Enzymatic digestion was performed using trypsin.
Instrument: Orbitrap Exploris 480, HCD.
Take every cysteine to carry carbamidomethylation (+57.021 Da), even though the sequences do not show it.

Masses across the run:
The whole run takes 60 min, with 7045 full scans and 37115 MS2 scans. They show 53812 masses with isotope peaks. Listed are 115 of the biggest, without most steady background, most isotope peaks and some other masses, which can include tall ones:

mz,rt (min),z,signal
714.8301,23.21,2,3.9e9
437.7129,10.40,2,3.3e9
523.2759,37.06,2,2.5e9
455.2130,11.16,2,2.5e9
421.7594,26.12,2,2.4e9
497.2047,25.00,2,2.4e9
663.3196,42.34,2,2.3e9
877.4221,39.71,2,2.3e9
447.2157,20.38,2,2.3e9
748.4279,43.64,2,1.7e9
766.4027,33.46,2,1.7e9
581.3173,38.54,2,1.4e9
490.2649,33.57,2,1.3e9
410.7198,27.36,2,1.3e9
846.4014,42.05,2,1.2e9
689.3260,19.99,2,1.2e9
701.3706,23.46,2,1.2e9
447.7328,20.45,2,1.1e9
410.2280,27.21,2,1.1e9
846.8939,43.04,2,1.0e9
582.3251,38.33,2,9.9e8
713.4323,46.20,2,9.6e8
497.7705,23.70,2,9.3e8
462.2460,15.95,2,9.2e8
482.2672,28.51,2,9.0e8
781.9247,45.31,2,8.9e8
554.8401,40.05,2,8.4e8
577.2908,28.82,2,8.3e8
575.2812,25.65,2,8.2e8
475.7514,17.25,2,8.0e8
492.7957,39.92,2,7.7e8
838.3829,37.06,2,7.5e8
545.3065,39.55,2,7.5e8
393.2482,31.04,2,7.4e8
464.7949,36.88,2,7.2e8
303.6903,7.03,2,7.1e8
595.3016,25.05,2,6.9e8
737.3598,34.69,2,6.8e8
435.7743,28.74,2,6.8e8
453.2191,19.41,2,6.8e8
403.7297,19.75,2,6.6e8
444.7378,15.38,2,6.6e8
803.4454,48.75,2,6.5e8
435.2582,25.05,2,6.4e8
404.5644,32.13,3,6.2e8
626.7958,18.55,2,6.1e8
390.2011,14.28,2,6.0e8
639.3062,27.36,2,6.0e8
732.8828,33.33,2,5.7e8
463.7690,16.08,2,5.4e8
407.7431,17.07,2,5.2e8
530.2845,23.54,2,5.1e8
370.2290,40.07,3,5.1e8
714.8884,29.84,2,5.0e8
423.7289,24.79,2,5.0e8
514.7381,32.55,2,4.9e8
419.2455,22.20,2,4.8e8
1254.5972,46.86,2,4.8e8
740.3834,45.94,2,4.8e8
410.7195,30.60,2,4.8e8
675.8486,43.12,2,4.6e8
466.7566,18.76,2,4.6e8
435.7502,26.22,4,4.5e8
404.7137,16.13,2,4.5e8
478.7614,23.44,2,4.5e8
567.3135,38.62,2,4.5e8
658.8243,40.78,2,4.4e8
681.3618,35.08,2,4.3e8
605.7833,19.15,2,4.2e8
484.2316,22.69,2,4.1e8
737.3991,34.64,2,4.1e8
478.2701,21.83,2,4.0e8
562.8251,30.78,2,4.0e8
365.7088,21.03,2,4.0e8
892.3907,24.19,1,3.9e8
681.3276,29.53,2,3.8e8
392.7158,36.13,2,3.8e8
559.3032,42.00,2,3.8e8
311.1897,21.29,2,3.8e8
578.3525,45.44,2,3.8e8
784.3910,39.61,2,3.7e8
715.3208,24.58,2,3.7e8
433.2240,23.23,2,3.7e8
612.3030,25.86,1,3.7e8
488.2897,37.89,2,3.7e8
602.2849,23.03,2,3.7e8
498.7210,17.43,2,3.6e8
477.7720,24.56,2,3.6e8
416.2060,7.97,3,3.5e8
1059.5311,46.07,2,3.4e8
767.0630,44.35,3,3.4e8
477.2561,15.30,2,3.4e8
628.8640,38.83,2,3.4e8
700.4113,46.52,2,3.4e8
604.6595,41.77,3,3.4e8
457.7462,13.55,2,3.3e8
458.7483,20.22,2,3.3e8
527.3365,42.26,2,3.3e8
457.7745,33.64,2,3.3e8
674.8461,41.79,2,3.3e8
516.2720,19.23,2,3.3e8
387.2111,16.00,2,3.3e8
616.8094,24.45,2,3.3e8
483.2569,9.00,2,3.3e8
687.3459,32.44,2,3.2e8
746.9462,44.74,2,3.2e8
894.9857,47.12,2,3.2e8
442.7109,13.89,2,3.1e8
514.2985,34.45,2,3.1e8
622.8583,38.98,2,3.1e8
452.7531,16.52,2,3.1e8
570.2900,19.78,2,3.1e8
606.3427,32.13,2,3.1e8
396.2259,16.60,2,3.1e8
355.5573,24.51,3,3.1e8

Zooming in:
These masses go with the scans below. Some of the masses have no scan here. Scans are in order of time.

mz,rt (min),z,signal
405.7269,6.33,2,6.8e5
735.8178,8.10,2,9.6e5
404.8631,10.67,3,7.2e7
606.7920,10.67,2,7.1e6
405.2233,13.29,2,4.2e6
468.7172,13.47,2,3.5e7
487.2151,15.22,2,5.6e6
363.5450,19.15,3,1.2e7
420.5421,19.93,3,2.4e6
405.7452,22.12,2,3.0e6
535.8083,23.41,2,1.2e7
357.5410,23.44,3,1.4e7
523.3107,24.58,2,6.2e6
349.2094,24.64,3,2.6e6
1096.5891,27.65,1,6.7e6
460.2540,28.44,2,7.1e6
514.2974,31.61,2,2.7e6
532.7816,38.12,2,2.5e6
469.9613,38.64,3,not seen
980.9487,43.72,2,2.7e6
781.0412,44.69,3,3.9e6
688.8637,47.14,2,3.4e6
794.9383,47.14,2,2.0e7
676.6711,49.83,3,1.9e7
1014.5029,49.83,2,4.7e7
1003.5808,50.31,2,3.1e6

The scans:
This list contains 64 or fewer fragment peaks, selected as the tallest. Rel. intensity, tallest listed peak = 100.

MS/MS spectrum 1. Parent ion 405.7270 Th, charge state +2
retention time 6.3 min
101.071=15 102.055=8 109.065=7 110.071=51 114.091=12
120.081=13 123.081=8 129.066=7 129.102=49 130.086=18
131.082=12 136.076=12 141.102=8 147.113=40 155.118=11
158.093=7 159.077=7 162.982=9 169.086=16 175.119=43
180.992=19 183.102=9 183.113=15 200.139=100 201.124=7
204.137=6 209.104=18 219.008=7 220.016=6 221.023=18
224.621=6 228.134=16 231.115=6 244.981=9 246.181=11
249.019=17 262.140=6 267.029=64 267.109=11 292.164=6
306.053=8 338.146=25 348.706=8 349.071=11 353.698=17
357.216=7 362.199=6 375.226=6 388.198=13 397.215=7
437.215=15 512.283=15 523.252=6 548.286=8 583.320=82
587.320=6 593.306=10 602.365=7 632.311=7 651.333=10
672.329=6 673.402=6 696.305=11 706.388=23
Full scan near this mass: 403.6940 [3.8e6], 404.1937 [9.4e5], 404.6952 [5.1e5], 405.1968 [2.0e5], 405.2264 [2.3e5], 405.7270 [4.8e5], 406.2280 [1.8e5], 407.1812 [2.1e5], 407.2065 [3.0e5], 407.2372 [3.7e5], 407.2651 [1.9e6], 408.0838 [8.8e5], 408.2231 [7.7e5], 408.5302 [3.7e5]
Possible identities:
1. NIAHQ[+0.9840]VK	95%
Marked peaks:
y1+ 147.113
y2+ 246.181
y3+ 375.226
y4+ 512.283
y5+ 583.320
y5++ 292.164
y6++ 348.706
b2+ 228.134
y1-H2O+ 129.102
y1-NH3+ 130.086
y3-H2O+ 357.216
a2+ 200.139
precursor-NH3++ 397.215
int(AHQ[+0.9840]) 338.146
int(AHQ[+0.9840]V) 437.215
imm. H 110.071

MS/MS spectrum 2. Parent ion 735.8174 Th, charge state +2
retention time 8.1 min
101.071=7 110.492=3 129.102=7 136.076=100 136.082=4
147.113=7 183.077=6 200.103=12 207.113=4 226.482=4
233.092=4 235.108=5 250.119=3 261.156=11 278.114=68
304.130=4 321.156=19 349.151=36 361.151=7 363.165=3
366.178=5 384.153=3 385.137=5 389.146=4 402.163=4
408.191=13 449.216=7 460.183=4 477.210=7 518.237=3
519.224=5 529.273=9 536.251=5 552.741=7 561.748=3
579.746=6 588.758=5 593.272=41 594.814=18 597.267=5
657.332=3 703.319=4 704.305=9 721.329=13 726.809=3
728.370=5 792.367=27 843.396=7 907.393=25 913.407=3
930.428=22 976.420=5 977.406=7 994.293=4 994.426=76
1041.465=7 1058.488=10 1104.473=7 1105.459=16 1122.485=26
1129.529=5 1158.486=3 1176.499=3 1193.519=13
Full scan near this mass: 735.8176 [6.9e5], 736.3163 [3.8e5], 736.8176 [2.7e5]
Possible identities:
1. GGYAQSDAQGQM[+15.9949]NK	99%
Marked peaks:
y1+ 147.113
y2+ 261.156
y3+ 408.191
y4+ 536.251
y5+ 593.272
y6+ 721.329
y7+ 792.367
y8+ 907.393
y9+ 994.426
y10+ 1122.485
y10++ 561.748
y11+ 1193.519
y11++ 597.267
b3+ 278.114
b4+ 349.151
b5+ 477.210
y1-H2O+ 129.102
y4-H2O+ 518.237
y4-NH3+ 519.224
y5-CH4SO+ 529.273
y6-CH4SO+ 657.332
y6-NH3+ 704.305
y7-CH4SO+ 728.370
y8-CH4SO+ 843.396
y9-CH4SO+ 930.428
y9-H2O+ 976.420
y9-NH3+ 977.406
y10-CH4SO+ 1058.488
y10-H2O+ 1104.473
y10-NH3+ 1105.459
y10-H2O++ 552.741
y11-CH4SO+ 1129.529
y11-NH3+ 1176.499
b5-NH3+ 460.183
a3+ 250.119
a4+ 321.156
a5+ 449.216
precursor-H2O++ 726.809
int(AQ) 200.103
int(YA-CO) 207.113
int(YA) 235.108
int(YAQ) 363.165
int(AQSD) 402.163
imm. Q 101.071
imm. Y 136.076

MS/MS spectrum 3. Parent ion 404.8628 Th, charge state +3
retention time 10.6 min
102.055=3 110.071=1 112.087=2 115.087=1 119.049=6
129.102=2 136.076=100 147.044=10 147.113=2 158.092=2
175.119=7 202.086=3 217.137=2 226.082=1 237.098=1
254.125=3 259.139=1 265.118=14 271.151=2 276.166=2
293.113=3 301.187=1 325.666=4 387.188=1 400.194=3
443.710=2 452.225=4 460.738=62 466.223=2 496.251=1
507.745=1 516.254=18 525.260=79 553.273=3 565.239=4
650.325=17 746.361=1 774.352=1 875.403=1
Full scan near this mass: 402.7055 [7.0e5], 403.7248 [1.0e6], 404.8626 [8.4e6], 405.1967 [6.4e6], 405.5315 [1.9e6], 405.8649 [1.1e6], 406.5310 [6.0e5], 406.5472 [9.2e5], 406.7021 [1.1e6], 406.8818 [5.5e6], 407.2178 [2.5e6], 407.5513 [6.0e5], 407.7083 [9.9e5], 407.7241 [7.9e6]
Possible identities:
1. YENRPGGYTR	99%
Marked peaks:
y1+ 175.119
y2+ 276.166
y4+ 496.251
y5+ 553.273
y6+ 650.325
y6++ 325.666
y8++ 460.738
y9++ 525.260
b2+ 293.113
b7+ 774.352
y1-NH3+ 158.092
y2-NH3+ 259.139
y8-NH3++ 452.225
y9-H2O++ 516.254
a2+ 265.118
a7+ 746.361
int(NR) 271.151
int(ENR) 400.194
imm. E 102.055
imm. R-NH3 112.087
imm. Y 136.076

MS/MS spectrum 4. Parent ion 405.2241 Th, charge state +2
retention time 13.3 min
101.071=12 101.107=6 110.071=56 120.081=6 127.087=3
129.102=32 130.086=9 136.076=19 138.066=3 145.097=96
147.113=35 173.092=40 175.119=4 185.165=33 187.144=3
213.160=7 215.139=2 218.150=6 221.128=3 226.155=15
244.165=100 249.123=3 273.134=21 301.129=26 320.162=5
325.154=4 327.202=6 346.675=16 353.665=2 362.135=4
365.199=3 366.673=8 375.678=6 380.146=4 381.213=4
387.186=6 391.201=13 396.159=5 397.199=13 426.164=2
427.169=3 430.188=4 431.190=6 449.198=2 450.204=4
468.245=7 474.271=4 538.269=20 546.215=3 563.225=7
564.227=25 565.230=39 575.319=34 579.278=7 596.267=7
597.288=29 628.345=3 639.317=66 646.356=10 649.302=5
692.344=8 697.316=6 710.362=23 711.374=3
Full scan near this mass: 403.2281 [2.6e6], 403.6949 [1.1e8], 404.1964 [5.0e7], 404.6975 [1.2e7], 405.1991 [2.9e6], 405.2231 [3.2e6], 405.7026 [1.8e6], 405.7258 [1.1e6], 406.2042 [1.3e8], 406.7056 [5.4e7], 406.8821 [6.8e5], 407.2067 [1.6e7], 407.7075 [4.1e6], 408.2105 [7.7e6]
Possible identities:
1. VIESYAK	99%
Marked peaks:
y1+ 147.113
y2+ 218.150
y3+ 381.213
y4+ 468.245
y5+ 597.288
b2+ 213.160
y1-H2O+ 129.102
y1-NH3+ 130.086
y5-H2O+ 579.278
a2+ 185.165
imm. K 101.107
imm. Y 136.076

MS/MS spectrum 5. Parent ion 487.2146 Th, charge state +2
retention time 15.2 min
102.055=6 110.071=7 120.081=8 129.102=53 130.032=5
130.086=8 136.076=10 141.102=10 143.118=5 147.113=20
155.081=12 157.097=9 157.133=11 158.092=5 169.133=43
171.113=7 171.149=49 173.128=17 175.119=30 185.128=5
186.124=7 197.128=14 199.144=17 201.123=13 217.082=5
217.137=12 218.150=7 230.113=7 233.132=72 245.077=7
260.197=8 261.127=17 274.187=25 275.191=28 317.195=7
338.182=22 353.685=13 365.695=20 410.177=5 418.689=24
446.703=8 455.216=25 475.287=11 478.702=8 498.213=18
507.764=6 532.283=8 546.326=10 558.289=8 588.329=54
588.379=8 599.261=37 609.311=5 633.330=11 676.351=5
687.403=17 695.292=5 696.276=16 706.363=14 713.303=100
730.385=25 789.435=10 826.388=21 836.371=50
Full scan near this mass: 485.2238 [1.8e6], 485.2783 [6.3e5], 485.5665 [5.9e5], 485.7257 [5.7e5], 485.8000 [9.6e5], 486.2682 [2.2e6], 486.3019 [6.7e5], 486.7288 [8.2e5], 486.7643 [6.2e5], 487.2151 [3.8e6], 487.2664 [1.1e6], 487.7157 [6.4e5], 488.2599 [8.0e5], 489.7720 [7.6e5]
Possible identities:
1. M[+15.9949]LNTCYR	99%
Marked peaks:
y1+ 175.119
y2+ 338.182
y3+ 498.213
y4+ 599.261
y5+ 713.303
y6+ 826.388
b2+ 261.127
y1-NH3+ 158.092
y5-H2O+ 695.292
y5-NH3+ 696.276
b2-CH4SO+ 197.128
a2+ 233.132
precursor-CH4SO++ 455.216
precursor-NH3++ 478.702
imm. Y 136.076

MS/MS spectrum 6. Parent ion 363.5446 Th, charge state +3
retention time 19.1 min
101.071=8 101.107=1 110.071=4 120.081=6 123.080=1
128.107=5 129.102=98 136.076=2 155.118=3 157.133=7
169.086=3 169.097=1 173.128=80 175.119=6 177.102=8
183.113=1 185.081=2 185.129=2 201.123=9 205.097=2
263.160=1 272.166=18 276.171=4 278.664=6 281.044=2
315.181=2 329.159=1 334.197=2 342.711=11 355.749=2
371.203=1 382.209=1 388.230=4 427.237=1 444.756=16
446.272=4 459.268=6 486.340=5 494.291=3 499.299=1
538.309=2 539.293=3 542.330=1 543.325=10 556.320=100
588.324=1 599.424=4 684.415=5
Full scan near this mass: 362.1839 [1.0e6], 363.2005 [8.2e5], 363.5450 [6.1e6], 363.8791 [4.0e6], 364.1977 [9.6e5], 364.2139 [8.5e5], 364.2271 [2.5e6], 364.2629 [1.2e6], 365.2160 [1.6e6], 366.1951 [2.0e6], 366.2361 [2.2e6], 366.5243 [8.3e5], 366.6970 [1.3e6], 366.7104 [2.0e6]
Possible identities:
1. TVGFKPAGGVR	99%
Marked peaks:
y1+ 175.119
y4+ 388.230
y5+ 459.268
y6+ 556.320
y6++ 278.664
y7+ 684.415
y7++ 342.711
y9++ 444.756
y10++ 494.291
b2+ 201.123
y4-NH3+ 371.203
y6-NH3+ 539.293
y7-NH3++ 334.197
b2-H2O+ 183.113
a2+ 173.128
int(PA) 169.097
int(GF-CO) 177.102
int(GF) 205.097
int(FK) 276.171
int(PAGGV) 382.209
imm. K 101.107
imm. F 120.081

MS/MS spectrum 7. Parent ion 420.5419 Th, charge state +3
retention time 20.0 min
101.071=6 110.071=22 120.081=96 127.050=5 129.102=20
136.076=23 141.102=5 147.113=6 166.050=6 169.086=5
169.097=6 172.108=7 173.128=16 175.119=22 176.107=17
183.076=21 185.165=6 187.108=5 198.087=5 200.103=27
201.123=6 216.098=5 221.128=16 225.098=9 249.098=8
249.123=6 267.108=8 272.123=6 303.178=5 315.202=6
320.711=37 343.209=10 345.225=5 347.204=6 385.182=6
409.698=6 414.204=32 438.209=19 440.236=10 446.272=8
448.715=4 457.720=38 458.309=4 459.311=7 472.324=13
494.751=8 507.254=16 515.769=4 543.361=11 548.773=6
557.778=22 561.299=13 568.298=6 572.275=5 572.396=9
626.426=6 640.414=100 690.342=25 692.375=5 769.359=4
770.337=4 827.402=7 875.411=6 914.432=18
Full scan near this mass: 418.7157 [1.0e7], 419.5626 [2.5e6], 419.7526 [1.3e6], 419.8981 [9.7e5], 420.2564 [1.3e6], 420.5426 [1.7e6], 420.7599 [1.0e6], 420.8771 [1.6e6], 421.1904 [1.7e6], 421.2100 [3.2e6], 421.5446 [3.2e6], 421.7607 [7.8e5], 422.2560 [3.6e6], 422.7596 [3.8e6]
Possible identities:
1. GDVLGSYQHGAR	95%
Marked peaks:
y1+ 175.119
y3+ 303.178
y4+ 440.236
y5+ 568.298
y7++ 409.698
y8+ 875.411
y8++ 438.209
y9++ 494.751
b3+ 272.123
imm. Q 101.071
imm. H 110.071
imm. Y 136.076

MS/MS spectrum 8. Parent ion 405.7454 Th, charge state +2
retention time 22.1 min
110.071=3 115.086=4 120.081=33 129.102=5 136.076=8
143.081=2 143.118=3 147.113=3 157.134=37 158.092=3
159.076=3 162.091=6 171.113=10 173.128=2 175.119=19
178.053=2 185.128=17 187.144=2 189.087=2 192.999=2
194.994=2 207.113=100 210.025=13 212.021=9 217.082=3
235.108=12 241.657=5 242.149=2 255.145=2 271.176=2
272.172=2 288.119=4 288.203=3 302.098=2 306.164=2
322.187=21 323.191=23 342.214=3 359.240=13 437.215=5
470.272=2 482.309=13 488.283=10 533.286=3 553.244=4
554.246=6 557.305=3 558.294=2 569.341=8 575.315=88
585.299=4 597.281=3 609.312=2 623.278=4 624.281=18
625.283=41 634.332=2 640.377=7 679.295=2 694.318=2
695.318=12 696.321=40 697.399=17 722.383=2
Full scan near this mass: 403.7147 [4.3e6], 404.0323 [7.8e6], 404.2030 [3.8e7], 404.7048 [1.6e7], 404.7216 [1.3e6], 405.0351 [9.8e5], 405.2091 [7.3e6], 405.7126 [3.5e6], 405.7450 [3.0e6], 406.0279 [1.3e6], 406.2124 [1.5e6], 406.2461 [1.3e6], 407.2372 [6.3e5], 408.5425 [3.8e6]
Possible identities:
1. LGASPLPR	90%
Marked peaks:
y1+ 175.119
y2+ 272.172
y4+ 482.309
y4++ 241.657
y5+ 569.341
y6+ 640.377
y7+ 697.399
b2+ 171.113
b3+ 242.149
y1-NH3+ 158.092
y2-NH3+ 255.145
a2+ 143.118

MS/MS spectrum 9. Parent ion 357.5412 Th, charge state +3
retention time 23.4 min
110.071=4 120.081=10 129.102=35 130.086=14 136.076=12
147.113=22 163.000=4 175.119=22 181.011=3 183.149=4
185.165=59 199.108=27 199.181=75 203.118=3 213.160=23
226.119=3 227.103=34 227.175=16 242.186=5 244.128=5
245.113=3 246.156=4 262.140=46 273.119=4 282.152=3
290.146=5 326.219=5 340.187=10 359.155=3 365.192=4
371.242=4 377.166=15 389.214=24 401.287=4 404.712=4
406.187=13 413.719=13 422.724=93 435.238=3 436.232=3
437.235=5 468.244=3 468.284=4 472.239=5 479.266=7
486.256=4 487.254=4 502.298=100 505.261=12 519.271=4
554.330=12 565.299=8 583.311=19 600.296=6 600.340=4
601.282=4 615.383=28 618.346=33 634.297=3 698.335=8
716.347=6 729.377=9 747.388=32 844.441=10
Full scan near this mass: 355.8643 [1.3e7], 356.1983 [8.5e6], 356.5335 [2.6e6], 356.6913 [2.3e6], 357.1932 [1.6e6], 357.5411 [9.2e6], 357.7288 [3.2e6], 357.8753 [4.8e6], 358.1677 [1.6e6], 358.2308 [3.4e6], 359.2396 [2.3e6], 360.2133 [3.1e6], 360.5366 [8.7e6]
Possible identities:
1. ILPELKDDK	99%
Marked peaks:
y1+ 147.113
y2+ 262.140
y3+ 377.166
y4+ 505.261
y5+ 618.346
y6+ 747.388
y7+ 844.441
y7++ 422.724
y7+++ 282.152
y8++ 479.266
b2+ 227.175
y1-H2O+ 129.102
y1-NH3+ 130.086
y2-H2O+ 244.128
y2-NH3+ 245.113
y3-H2O+ 359.155
y4-H2O+ 487.254
y5-H2O+ 600.340
y6-H2O+ 729.377
y6-H2O++ 365.192
y7-H2O++ 413.719
a2+ 199.181
int(PE-CO) 199.108
int(PE) 227.103
int(LK) 242.186
int(LPE) 340.187
int(PELK) 468.284
int(LKDD) 472.239
int(ELKD) 486.256
int(PELKD) 583.311
int(PELKDD) 698.335

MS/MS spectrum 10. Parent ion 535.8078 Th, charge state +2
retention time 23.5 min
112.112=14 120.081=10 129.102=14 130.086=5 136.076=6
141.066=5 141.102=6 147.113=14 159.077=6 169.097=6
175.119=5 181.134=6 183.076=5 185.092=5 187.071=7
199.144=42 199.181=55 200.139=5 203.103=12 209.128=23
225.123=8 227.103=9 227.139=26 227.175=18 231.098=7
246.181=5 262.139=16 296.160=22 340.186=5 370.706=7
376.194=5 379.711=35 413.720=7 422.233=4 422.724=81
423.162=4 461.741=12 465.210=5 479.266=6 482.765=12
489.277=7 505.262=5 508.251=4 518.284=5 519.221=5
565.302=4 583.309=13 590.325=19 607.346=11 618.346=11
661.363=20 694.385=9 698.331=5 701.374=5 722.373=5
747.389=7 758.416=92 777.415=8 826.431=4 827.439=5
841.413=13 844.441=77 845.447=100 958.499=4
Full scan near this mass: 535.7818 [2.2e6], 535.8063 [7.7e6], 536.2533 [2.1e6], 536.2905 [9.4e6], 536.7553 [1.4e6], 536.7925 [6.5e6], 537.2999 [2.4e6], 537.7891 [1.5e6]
The same neutral mass as scan 9, at another charge and at about the same time. The peaks in common include that scan's y1+, y2+, y4+, y5+, y6+, y7+, y7++ and y8++.
Possible identities:
1. ILPELKDDK	99%
Marked peaks:
y1+ 147.113
y2+ 262.139
y4+ 505.262
y5+ 618.346
y6+ 747.389
y7+ 844.441
y7++ 422.724
y8++ 479.266
b2+ 227.175
y1-H2O+ 129.102
y1-NH3+ 130.086
y7-H2O+ 826.431
y7-H2O++ 413.720
a2+ 199.181
int(LPE) 340.186
int(PELKD) 583.309
int(PELKDD) 698.331

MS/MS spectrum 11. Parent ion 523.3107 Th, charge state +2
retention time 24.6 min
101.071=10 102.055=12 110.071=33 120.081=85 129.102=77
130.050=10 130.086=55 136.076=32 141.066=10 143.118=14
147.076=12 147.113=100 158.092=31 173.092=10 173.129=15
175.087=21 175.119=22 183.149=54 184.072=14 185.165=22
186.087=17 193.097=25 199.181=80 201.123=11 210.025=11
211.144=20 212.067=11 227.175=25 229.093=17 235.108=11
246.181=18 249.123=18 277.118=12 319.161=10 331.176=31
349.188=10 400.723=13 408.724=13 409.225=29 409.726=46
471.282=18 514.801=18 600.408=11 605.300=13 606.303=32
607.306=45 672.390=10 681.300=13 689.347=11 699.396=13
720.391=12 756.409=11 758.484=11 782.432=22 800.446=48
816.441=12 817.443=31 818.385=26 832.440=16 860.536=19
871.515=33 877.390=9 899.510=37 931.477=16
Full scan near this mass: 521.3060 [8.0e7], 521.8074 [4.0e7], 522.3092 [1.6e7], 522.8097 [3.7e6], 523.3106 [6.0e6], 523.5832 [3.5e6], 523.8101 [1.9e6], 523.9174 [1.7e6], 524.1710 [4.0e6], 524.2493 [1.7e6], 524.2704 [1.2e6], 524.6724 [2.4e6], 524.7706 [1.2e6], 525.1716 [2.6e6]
Possible identities:
1. NAFRPLTVK	95%
Marked peaks:
y1+ 147.113
y2+ 246.181
y7+ 860.536
b2+ 186.087
b6+ 699.396
b7+ 800.446
b7++ 400.723
b8+ 899.510
y1-H2O+ 129.102
y1-NH3+ 130.086
b7-H2O+ 782.432
a2+ 158.092
a8+ 871.515
precursor-NH3++ 514.801
imm. F 120.081

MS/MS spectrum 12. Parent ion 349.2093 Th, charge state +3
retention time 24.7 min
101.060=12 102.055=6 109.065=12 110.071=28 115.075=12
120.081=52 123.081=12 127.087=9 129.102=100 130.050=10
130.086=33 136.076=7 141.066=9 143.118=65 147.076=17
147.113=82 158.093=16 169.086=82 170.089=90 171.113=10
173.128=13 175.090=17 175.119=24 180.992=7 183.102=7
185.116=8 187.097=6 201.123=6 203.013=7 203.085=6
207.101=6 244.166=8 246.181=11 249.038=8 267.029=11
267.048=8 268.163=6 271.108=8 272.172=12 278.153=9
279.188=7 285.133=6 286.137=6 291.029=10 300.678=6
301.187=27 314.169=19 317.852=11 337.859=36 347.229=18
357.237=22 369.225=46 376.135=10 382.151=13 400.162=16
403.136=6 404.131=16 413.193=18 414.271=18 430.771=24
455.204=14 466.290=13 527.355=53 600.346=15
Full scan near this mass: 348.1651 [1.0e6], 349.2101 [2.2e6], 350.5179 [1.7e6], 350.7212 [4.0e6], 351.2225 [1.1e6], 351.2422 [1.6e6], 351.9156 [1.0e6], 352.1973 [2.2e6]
Possible identities:
1. NAFRPLTVK	99%
Marked peaks:
y1+ 147.113
y2+ 246.181
y3+ 347.229
y5++ 279.188
y6++ 357.237
y7++ 430.771
y8++ 466.290
y1-H2O+ 129.102
y1-NH3+ 130.086
a2+ 158.093
imm. F 120.081

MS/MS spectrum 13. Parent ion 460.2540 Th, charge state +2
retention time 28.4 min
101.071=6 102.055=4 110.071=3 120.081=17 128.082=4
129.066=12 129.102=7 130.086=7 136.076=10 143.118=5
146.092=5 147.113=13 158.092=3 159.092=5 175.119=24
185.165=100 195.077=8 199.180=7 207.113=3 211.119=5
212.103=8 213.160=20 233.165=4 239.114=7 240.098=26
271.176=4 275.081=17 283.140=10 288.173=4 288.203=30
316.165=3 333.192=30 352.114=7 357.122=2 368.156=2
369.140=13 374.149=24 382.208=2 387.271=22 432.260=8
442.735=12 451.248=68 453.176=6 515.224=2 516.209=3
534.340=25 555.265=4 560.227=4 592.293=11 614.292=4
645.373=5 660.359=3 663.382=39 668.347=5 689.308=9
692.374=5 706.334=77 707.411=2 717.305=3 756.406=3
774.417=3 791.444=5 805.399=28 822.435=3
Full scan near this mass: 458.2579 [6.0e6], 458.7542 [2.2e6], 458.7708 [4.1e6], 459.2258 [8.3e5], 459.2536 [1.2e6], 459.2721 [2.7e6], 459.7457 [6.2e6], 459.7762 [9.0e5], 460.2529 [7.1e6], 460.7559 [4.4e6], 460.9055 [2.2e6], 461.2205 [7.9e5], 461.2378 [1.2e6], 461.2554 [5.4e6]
Possible identities:
1. QQEFVLR	99%
Marked peaks:
y1+ 175.119
y2+ 288.203
y3+ 387.271
y4+ 534.340
y5+ 663.382
y6+ 791.444
y1-NH3+ 158.092
y2-NH3+ 271.176
y5-H2O+ 645.373
y6-NH3+ 774.417
b2-H2O+ 239.114
b2-NH3+ 240.098
b3-H2O+ 368.156
b3-NH3+ 369.140
b4-H2O+ 515.224
b4-NH3+ 516.209
b5-H2O+ 614.292
a1+ 101.071
precursor-H2O++ 451.248
imm. E 102.055
imm. F 120.081

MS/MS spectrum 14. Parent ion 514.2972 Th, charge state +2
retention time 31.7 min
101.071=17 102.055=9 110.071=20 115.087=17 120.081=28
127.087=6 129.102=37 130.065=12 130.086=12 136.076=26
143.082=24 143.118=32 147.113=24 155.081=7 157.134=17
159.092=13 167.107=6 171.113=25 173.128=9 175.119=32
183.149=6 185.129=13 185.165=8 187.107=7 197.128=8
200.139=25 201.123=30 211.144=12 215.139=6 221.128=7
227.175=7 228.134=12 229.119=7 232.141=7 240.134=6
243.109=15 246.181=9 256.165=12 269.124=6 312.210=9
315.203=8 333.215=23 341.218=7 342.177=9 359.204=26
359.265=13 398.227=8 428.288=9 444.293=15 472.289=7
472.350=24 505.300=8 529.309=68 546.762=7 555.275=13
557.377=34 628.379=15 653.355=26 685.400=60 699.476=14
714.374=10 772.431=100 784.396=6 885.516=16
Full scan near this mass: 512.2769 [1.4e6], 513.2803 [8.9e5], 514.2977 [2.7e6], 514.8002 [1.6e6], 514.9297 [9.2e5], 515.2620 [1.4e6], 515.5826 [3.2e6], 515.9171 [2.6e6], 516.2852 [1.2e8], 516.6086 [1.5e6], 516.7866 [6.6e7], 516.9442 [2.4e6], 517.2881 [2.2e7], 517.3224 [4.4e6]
Possible identities:
1. AALSGVGLPSR	99%
Marked peaks:
y1+ 175.119
y3+ 359.204
y4+ 472.289
y5+ 529.309
y6+ 628.379
y7+ 685.400
y8+ 772.431
y9+ 885.516
b2+ 143.082
b3+ 256.165
y3-NH3+ 342.177
a2+ 115.087

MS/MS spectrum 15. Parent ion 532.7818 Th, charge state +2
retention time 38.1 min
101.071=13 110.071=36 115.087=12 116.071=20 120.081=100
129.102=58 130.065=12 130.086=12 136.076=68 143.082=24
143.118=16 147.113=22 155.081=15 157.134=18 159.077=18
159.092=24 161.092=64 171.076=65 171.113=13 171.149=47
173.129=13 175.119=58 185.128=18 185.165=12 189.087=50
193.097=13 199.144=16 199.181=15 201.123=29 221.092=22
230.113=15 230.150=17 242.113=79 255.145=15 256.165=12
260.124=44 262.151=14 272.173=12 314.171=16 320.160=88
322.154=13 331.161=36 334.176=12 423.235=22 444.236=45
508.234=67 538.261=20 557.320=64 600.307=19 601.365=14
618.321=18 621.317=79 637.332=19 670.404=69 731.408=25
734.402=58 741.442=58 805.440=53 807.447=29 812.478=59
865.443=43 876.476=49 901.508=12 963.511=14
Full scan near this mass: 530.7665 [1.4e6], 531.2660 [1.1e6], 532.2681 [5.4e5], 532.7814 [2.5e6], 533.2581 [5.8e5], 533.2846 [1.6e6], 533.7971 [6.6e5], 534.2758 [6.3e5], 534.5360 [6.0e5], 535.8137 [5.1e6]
Possible identities:
1. TSAALLWM[+15.9949]R	99%
Marked peaks:
y1+ 175.119
y2+ 322.154
y3+ 508.234
y4+ 621.317
y5+ 734.402
y6+ 805.440
y7+ 876.476
y8+ 963.511
b2+ 189.087
b3+ 260.124
b4+ 331.161
y3-CH4SO+ 444.236
y4-CH4SO+ 557.320
y5-CH4SO+ 670.404
y6-CH4SO+ 741.442
y7-CH4SO+ 812.478
b2-H2O+ 171.076
b3-H2O+ 242.113
a2+ 161.092
int(SAA) 230.113
int(AAL) 256.165
imm. W 159.092

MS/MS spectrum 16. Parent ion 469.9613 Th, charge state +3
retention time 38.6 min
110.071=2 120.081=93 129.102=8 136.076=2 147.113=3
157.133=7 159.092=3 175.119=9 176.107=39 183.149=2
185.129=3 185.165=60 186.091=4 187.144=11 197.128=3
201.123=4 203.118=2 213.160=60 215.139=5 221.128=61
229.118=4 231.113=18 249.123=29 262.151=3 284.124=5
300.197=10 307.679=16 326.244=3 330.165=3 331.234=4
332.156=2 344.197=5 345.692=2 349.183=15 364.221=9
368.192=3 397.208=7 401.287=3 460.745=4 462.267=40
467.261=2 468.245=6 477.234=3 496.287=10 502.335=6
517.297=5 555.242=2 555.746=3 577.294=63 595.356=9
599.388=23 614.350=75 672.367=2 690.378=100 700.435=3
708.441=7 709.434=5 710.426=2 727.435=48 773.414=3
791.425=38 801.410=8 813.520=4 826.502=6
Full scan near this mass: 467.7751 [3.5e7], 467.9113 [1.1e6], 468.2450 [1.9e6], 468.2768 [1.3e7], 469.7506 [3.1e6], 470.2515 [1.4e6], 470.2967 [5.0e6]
Possible identities:
1. KPGNVVLTPTILR	90%
Marked peaks:
y1+ 175.119
y3+ 401.287
y4+ 502.335
y5+ 599.388
y5++ 300.197
y6+ 700.435
y7+ 813.520
b5+ 496.287
b6+ 595.356
b7+ 708.441

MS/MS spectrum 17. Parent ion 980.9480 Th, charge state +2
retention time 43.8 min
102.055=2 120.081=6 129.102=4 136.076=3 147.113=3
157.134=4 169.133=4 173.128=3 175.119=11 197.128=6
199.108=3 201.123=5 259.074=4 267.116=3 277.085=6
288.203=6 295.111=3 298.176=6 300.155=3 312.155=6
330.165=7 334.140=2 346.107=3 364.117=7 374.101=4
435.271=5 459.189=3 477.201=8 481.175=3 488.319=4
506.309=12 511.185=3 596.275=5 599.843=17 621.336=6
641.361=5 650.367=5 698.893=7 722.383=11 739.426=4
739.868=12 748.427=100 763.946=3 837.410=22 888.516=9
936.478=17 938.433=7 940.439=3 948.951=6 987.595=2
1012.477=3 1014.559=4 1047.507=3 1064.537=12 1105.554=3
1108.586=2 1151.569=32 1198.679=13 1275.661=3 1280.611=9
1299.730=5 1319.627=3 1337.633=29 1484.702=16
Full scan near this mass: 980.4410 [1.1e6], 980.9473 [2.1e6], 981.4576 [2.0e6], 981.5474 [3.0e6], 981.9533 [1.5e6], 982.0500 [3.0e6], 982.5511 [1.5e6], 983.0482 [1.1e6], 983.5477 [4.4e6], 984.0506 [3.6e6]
Possible identities:
1. LSEM[+15.9949]FGESQVDTDAFLR	99%
Marked peaks:
y1+ 175.119
y2+ 288.203
y3+ 435.271
y4+ 506.309
y5+ 621.336
y6+ 722.383
y7+ 837.410
y8+ 936.478
y9+ 1064.537
y10+ 1151.569
y11+ 1280.611
y12+ 1337.633
y13+ 1484.702
b2+ 201.123
b3+ 330.165
b4+ 477.201
y9-NH3+ 1047.507
y12-H2O+ 1319.627
b3-H2O+ 312.155
b4-H2O+ 459.189
a2+ 173.128
precursor-CH4SO++ 948.951
int(EM[+15.9949]-H2O) 259.074
int(M[+15.9949]F-CO) 267.116
int(EM[+15.9949]) 277.085
int(M[+15.9949]F) 295.111
int(FGE) 334.140
int(SEM[+15.9949]-H2O) 346.107
int(SEM[+15.9949]) 364.117
int(EM[+15.9949]FG) 481.175
int(SEM[+15.9949]F) 511.185
imm. E 102.055
imm. F 120.081

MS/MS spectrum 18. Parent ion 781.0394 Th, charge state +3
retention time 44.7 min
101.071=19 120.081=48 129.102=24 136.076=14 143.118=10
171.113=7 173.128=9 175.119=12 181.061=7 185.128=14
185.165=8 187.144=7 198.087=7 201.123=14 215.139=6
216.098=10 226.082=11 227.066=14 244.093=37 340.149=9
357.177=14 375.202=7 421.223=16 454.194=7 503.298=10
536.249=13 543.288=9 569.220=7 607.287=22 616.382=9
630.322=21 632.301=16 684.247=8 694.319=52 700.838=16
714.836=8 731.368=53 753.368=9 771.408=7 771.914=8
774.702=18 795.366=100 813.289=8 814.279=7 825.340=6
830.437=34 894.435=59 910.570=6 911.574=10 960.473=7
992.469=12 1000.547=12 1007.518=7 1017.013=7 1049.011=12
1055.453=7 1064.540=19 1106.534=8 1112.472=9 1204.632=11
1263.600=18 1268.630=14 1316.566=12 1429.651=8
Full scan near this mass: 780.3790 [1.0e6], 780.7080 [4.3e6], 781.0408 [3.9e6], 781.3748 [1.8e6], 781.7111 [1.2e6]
Possible identities:
1. QDLDDDEKLGFGIVTSADVM[+15.9949]R picked at isotope +1	99%
Marked peaks:
y1+ 175.119
y3+ 421.223
y4+ 536.249
y5+ 607.287
y6+ 694.319
y7+ 795.366
y8+ 894.435
y9+ 1007.518
y10+ 1064.540
y12+ 1268.630
y18++ 992.469
y19++ 1049.011
y20++ 1106.534
b2+ 244.093
b3+ 357.177
y5-CH4SO+ 543.288
y6-CH4SO+ 630.322
y7-CH4SO+ 731.368
y8-CH4SO+ 830.437
y10-CH4SO+ 1000.547
y12-CH4SO+ 1204.632
y18-CH4SO++ 960.473
y19-CH4SO++ 1017.013
b2-H2O+ 226.082
b2-NH3+ 227.066
b3-NH3+ 340.149
b4-H2O+ 454.194
b5-H2O+ 569.220
b6-H2O+ 684.247
b7-H2O+ 813.289
b7-NH3+ 814.279
b9-NH3+ 1055.453
b10-NH3+ 1112.472
b12-NH3+ 1316.566
b13-NH3+ 1429.651
b13-H2O++ 714.836
a1+ 101.071
a2+ 216.098
precursor-H2O+++ 774.702
int(LG-CO) 143.118
int(LG) 171.113
int(VT-CO) 173.128
int(VT) 201.123
int(LGFG) 375.202
imm. F 120.081

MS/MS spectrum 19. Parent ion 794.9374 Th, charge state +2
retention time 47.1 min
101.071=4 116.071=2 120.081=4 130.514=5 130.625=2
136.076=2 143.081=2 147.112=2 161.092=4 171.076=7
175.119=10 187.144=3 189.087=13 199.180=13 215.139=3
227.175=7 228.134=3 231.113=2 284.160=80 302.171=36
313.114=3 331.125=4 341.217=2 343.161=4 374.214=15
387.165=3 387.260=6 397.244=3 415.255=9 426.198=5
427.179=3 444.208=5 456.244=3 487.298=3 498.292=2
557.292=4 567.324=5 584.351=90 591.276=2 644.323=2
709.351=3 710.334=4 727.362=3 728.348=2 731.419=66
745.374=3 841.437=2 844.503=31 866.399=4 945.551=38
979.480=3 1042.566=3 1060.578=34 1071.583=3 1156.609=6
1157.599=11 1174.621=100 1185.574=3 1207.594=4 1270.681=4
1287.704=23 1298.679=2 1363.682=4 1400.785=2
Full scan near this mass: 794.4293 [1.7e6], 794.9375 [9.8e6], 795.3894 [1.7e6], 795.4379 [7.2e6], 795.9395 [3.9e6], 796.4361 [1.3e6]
Possible identities:
1. STLINDTLFPIAQR	99%
Marked peaks:
y1+ 175.119
y3+ 374.214
y4+ 487.298
y5+ 584.351
y6+ 731.419
y7+ 844.503
y8+ 945.551
y9+ 1060.578
y10+ 1174.621
y11+ 1287.704
y12+ 1400.785
b2+ 189.087
b3+ 302.171
b4+ 415.255
b6+ 644.323
b7+ 745.374
y5-NH3+ 567.324
y9-H2O+ 1042.566
y10-H2O+ 1156.609
y10-NH3+ 1157.599
y11-NH3+ 1270.681
b2-H2O+ 171.076
b3-H2O+ 284.160
b4-H2O+ 397.244
b7-H2O+ 727.362
b7-NH3+ 728.348
b8-NH3+ 841.437
a2+ 161.092
a4+ 387.260
int(TL-CO) 187.144
int(LI-CO) 199.180
int(TL) 215.139
int(LI) 227.175
int(IN) 228.134
int(NDT-H2O) 313.114
int(NDT) 331.125
int(LIN) 341.217
int(IND) 343.161
int(INDT) 444.208
int(LIND) 456.244
imm. Q 101.071
imm. F 120.081

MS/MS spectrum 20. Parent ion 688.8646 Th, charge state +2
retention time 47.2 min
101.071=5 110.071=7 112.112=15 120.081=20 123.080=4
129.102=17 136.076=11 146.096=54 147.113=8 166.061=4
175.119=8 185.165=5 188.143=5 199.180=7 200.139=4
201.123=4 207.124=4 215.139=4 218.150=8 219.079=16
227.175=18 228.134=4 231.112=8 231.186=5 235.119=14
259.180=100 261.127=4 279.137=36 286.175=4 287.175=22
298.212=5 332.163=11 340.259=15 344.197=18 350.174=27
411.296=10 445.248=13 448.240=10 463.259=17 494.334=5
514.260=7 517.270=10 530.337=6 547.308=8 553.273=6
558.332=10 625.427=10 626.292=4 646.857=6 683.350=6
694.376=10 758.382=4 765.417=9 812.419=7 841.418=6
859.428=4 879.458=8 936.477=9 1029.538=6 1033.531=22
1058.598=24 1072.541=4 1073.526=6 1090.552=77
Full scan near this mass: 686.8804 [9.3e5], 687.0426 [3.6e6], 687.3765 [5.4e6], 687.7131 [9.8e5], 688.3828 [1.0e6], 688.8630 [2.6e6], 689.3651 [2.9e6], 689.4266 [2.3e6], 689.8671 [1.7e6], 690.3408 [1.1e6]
Possible identities:
1. [+26.0157]-IFGPGNAFVTEAK	70%
Marked peaks:
y1+ 147.113
y2+ 218.150
y4+ 448.240
y5+ 547.308
y6+ 694.376
y7+ 765.417
y8+ 879.458
y9+ 936.477
y10+ 1033.531
y10++ 517.270
y11+ 1090.552
b2+ 287.175
b3+ 344.197
b7+ 683.350
y1-H2O+ 129.102
y2-H2O+ 200.139
y2-NH3+ 201.123
y11-H2O+ 1072.541
y11-NH3+ 1073.526
a1+ 112.112
a2+ 259.180
imm. F 120.081

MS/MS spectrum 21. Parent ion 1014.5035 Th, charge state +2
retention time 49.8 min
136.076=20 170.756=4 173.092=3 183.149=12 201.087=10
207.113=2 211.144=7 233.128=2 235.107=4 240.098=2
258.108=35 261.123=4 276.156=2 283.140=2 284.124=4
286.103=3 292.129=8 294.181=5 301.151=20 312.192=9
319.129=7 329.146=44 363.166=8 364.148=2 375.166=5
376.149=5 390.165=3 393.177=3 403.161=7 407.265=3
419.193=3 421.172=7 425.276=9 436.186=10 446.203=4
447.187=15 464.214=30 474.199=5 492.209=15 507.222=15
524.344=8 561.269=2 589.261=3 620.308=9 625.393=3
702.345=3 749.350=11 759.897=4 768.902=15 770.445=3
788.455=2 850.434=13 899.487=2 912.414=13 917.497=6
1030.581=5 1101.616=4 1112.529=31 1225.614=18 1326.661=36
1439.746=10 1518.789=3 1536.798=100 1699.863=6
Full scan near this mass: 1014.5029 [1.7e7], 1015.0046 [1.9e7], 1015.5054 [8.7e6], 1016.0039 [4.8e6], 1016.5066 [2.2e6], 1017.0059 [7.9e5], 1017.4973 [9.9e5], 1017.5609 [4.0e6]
Possible identities:
1. AEGAYPITLVTYEIACEK	99%
Marked peaks:
y2+ 276.156
y3+ 436.186
y4+ 507.222
y5+ 620.308
y6+ 749.350
y7+ 912.414
y9+ 1112.529
y10+ 1225.614
y11+ 1326.661
y12+ 1439.746
y13+ 1536.798
y13++ 768.902
y14+ 1699.863
y14++ 850.434
b2+ 201.087
b3+ 258.108
b4+ 329.146
b5+ 492.209
b6+ 589.261
b7+ 702.345
y13-H2O+ 1518.789
y13-H2O++ 759.897
b3-H2O+ 240.098
b5-H2O+ 474.199
a2+ 173.092
a4+ 301.151
a5+ 464.214
a6+ 561.269
int(PI-CO) 183.149
int(AY-CO) 207.113
int(PI) 211.144
int(YP-CO) 233.128
int(AY) 235.107
int(YP) 261.123
int(GAY) 292.129
int(PIT-H2O) 294.181
int(PIT) 312.192
int(EGAY) 421.172
int(PITL) 425.276
int(PITLV) 524.344
int(PITLVT) 625.393
imm. Y 136.076

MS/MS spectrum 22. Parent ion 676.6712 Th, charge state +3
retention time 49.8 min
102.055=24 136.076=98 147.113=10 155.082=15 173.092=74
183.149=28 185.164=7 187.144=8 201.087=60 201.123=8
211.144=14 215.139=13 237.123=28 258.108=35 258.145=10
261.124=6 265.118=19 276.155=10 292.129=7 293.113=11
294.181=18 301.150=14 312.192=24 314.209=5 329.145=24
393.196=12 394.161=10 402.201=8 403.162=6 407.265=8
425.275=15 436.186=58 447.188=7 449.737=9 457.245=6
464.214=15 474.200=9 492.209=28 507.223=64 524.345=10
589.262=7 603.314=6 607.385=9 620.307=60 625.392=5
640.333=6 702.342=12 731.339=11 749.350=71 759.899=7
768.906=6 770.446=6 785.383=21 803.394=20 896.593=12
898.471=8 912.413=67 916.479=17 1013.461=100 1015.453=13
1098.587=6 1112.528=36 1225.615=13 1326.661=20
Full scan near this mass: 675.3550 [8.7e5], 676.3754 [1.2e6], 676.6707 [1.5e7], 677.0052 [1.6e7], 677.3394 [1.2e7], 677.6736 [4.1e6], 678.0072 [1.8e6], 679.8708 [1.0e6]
Same neutral mass as scan 21, in a different charge state and at about the same time. Recurring here: scan 21's y4+, y5+, y6+, y7+, y9+, y10+, y11+ and y13++.
Possible identities:
1. AEGAYPITLVTYEIACEK	99%
Marked peaks:
y1+ 147.113
y2+ 276.155
y3+ 436.186
y4+ 507.223
y5+ 620.307
y6+ 749.350
y7+ 912.413
y8+ 1013.461
y9+ 1112.528
y10+ 1225.615
y11+ 1326.661
y13++ 768.906
b2+ 201.087
b3+ 258.108
b4+ 329.145
b5+ 492.209
b6+ 589.262
b7+ 702.342
b8+ 803.394
b9+ 916.479
y2-H2O+ 258.145
y6-H2O+ 731.339
y13-H2O++ 759.899
b5-H2O+ 474.200
b8-H2O+ 785.383
b9-H2O+ 898.471
b11-H2O+ 1098.587
a2+ 173.092
a4+ 301.150
a5+ 464.214
int(PI-CO) 183.149
int(IT-CO) 187.144
int(VT) 201.123
int(PI) 211.144
int(IT) 215.139
int(TY-CO) 237.123
int(YP) 261.124
int(TY) 265.118
int(GAY) 292.129
int(YE) 293.113
int(PIT-H2O) 294.181
int(PIT) 312.192
int(TLV) 314.209
int(TYE) 394.161
int(PITL) 425.275
int(PITLV) 524.345
int(PITLVT) 625.392
imm. E 102.055
imm. Y 136.076

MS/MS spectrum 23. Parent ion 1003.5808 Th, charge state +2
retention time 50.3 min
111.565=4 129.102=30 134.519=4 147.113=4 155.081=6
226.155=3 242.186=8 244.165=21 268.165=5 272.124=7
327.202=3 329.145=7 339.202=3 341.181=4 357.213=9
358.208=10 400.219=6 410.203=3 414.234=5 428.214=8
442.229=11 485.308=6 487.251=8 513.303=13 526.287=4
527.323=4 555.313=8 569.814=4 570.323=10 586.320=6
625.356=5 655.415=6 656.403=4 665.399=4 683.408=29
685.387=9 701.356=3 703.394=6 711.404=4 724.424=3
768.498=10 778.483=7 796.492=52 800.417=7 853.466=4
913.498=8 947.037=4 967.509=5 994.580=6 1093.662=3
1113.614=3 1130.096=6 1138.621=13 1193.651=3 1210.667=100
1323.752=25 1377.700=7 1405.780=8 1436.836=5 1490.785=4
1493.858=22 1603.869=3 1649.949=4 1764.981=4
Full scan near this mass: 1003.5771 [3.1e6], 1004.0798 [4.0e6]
Possible identities:
1. LKDGVGLLPTVLDVVENPK	99%
Marked peaks:
y1+ 147.113
y2+ 244.165
y3+ 358.208
y4+ 487.251
y5+ 586.320
y6+ 685.387
y7+ 800.417
y8+ 913.498
y10+ 1113.614
y11+ 1210.667
y12+ 1323.752
y13+ 1436.836
y14+ 1493.858
y16+ 1649.949
y17+ 1764.981
y18++ 947.037
b2+ 242.186
b3+ 357.213
b4+ 414.234
b5+ 513.303
b6+ 570.323
b7+ 683.408
b8+ 796.492
b11+ 1093.662
y1-H2O+ 129.102
y2-H2O+ 226.155
y3-NH3+ 341.181
y11-NH3+ 1193.651
b3-H2O+ 339.202
b7-H2O+ 665.399
b8-H2O+ 778.483
a5+ 485.308
a7+ 655.415
a8+ 768.498
int(DGV) 272.124
int(GVGL) 327.202
int(DGVG) 329.145
int(KDGV) 400.219
int(VVEN) 442.229
int(PTVLD) 526.287
int(PTVLDV) 625.356

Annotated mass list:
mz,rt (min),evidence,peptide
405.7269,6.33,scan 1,NIAHQ[+0.9840]VK
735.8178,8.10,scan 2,GGYAQSDAQGQM[+15.9949]NK
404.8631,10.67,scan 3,YENRPGGYTR
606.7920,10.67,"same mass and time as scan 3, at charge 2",YENRPGGYTR
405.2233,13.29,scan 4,VIESYAK
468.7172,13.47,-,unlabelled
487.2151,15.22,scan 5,M[+15.9949]LNTCYR
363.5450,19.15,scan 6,TVGFKPAGGVR
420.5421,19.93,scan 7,GDVLGSYQHGAR
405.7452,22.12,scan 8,LGASPLPR
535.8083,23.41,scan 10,ILPELKDDK
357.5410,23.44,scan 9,ILPELKDDK
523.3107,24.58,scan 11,NAFRPLTVK
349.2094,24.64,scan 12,NAFRPLTVK
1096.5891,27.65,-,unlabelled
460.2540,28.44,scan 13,QQEFVLR
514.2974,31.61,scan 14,AALSGVGLPSR
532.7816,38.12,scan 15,TSAALLWM[+15.9949]R
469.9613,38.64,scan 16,KPGNVVLTPTILR
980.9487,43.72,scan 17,LSEM[+15.9949]FGESQVDTDAFLR
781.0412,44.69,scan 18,QDLDDDEKLGFGIVTSADVM[+15.9949]R picked at isotope +1
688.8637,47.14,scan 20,[+26.0157]-IFGPGNAFVTEAK (uncertain)
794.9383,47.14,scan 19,STLINDTLFPIAQR
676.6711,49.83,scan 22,AEGAYPITLVTYEIACEK
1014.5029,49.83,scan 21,AEGAYPITLVTYEIACEK
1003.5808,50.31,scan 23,LKDGVGLLPTVLDVVENPK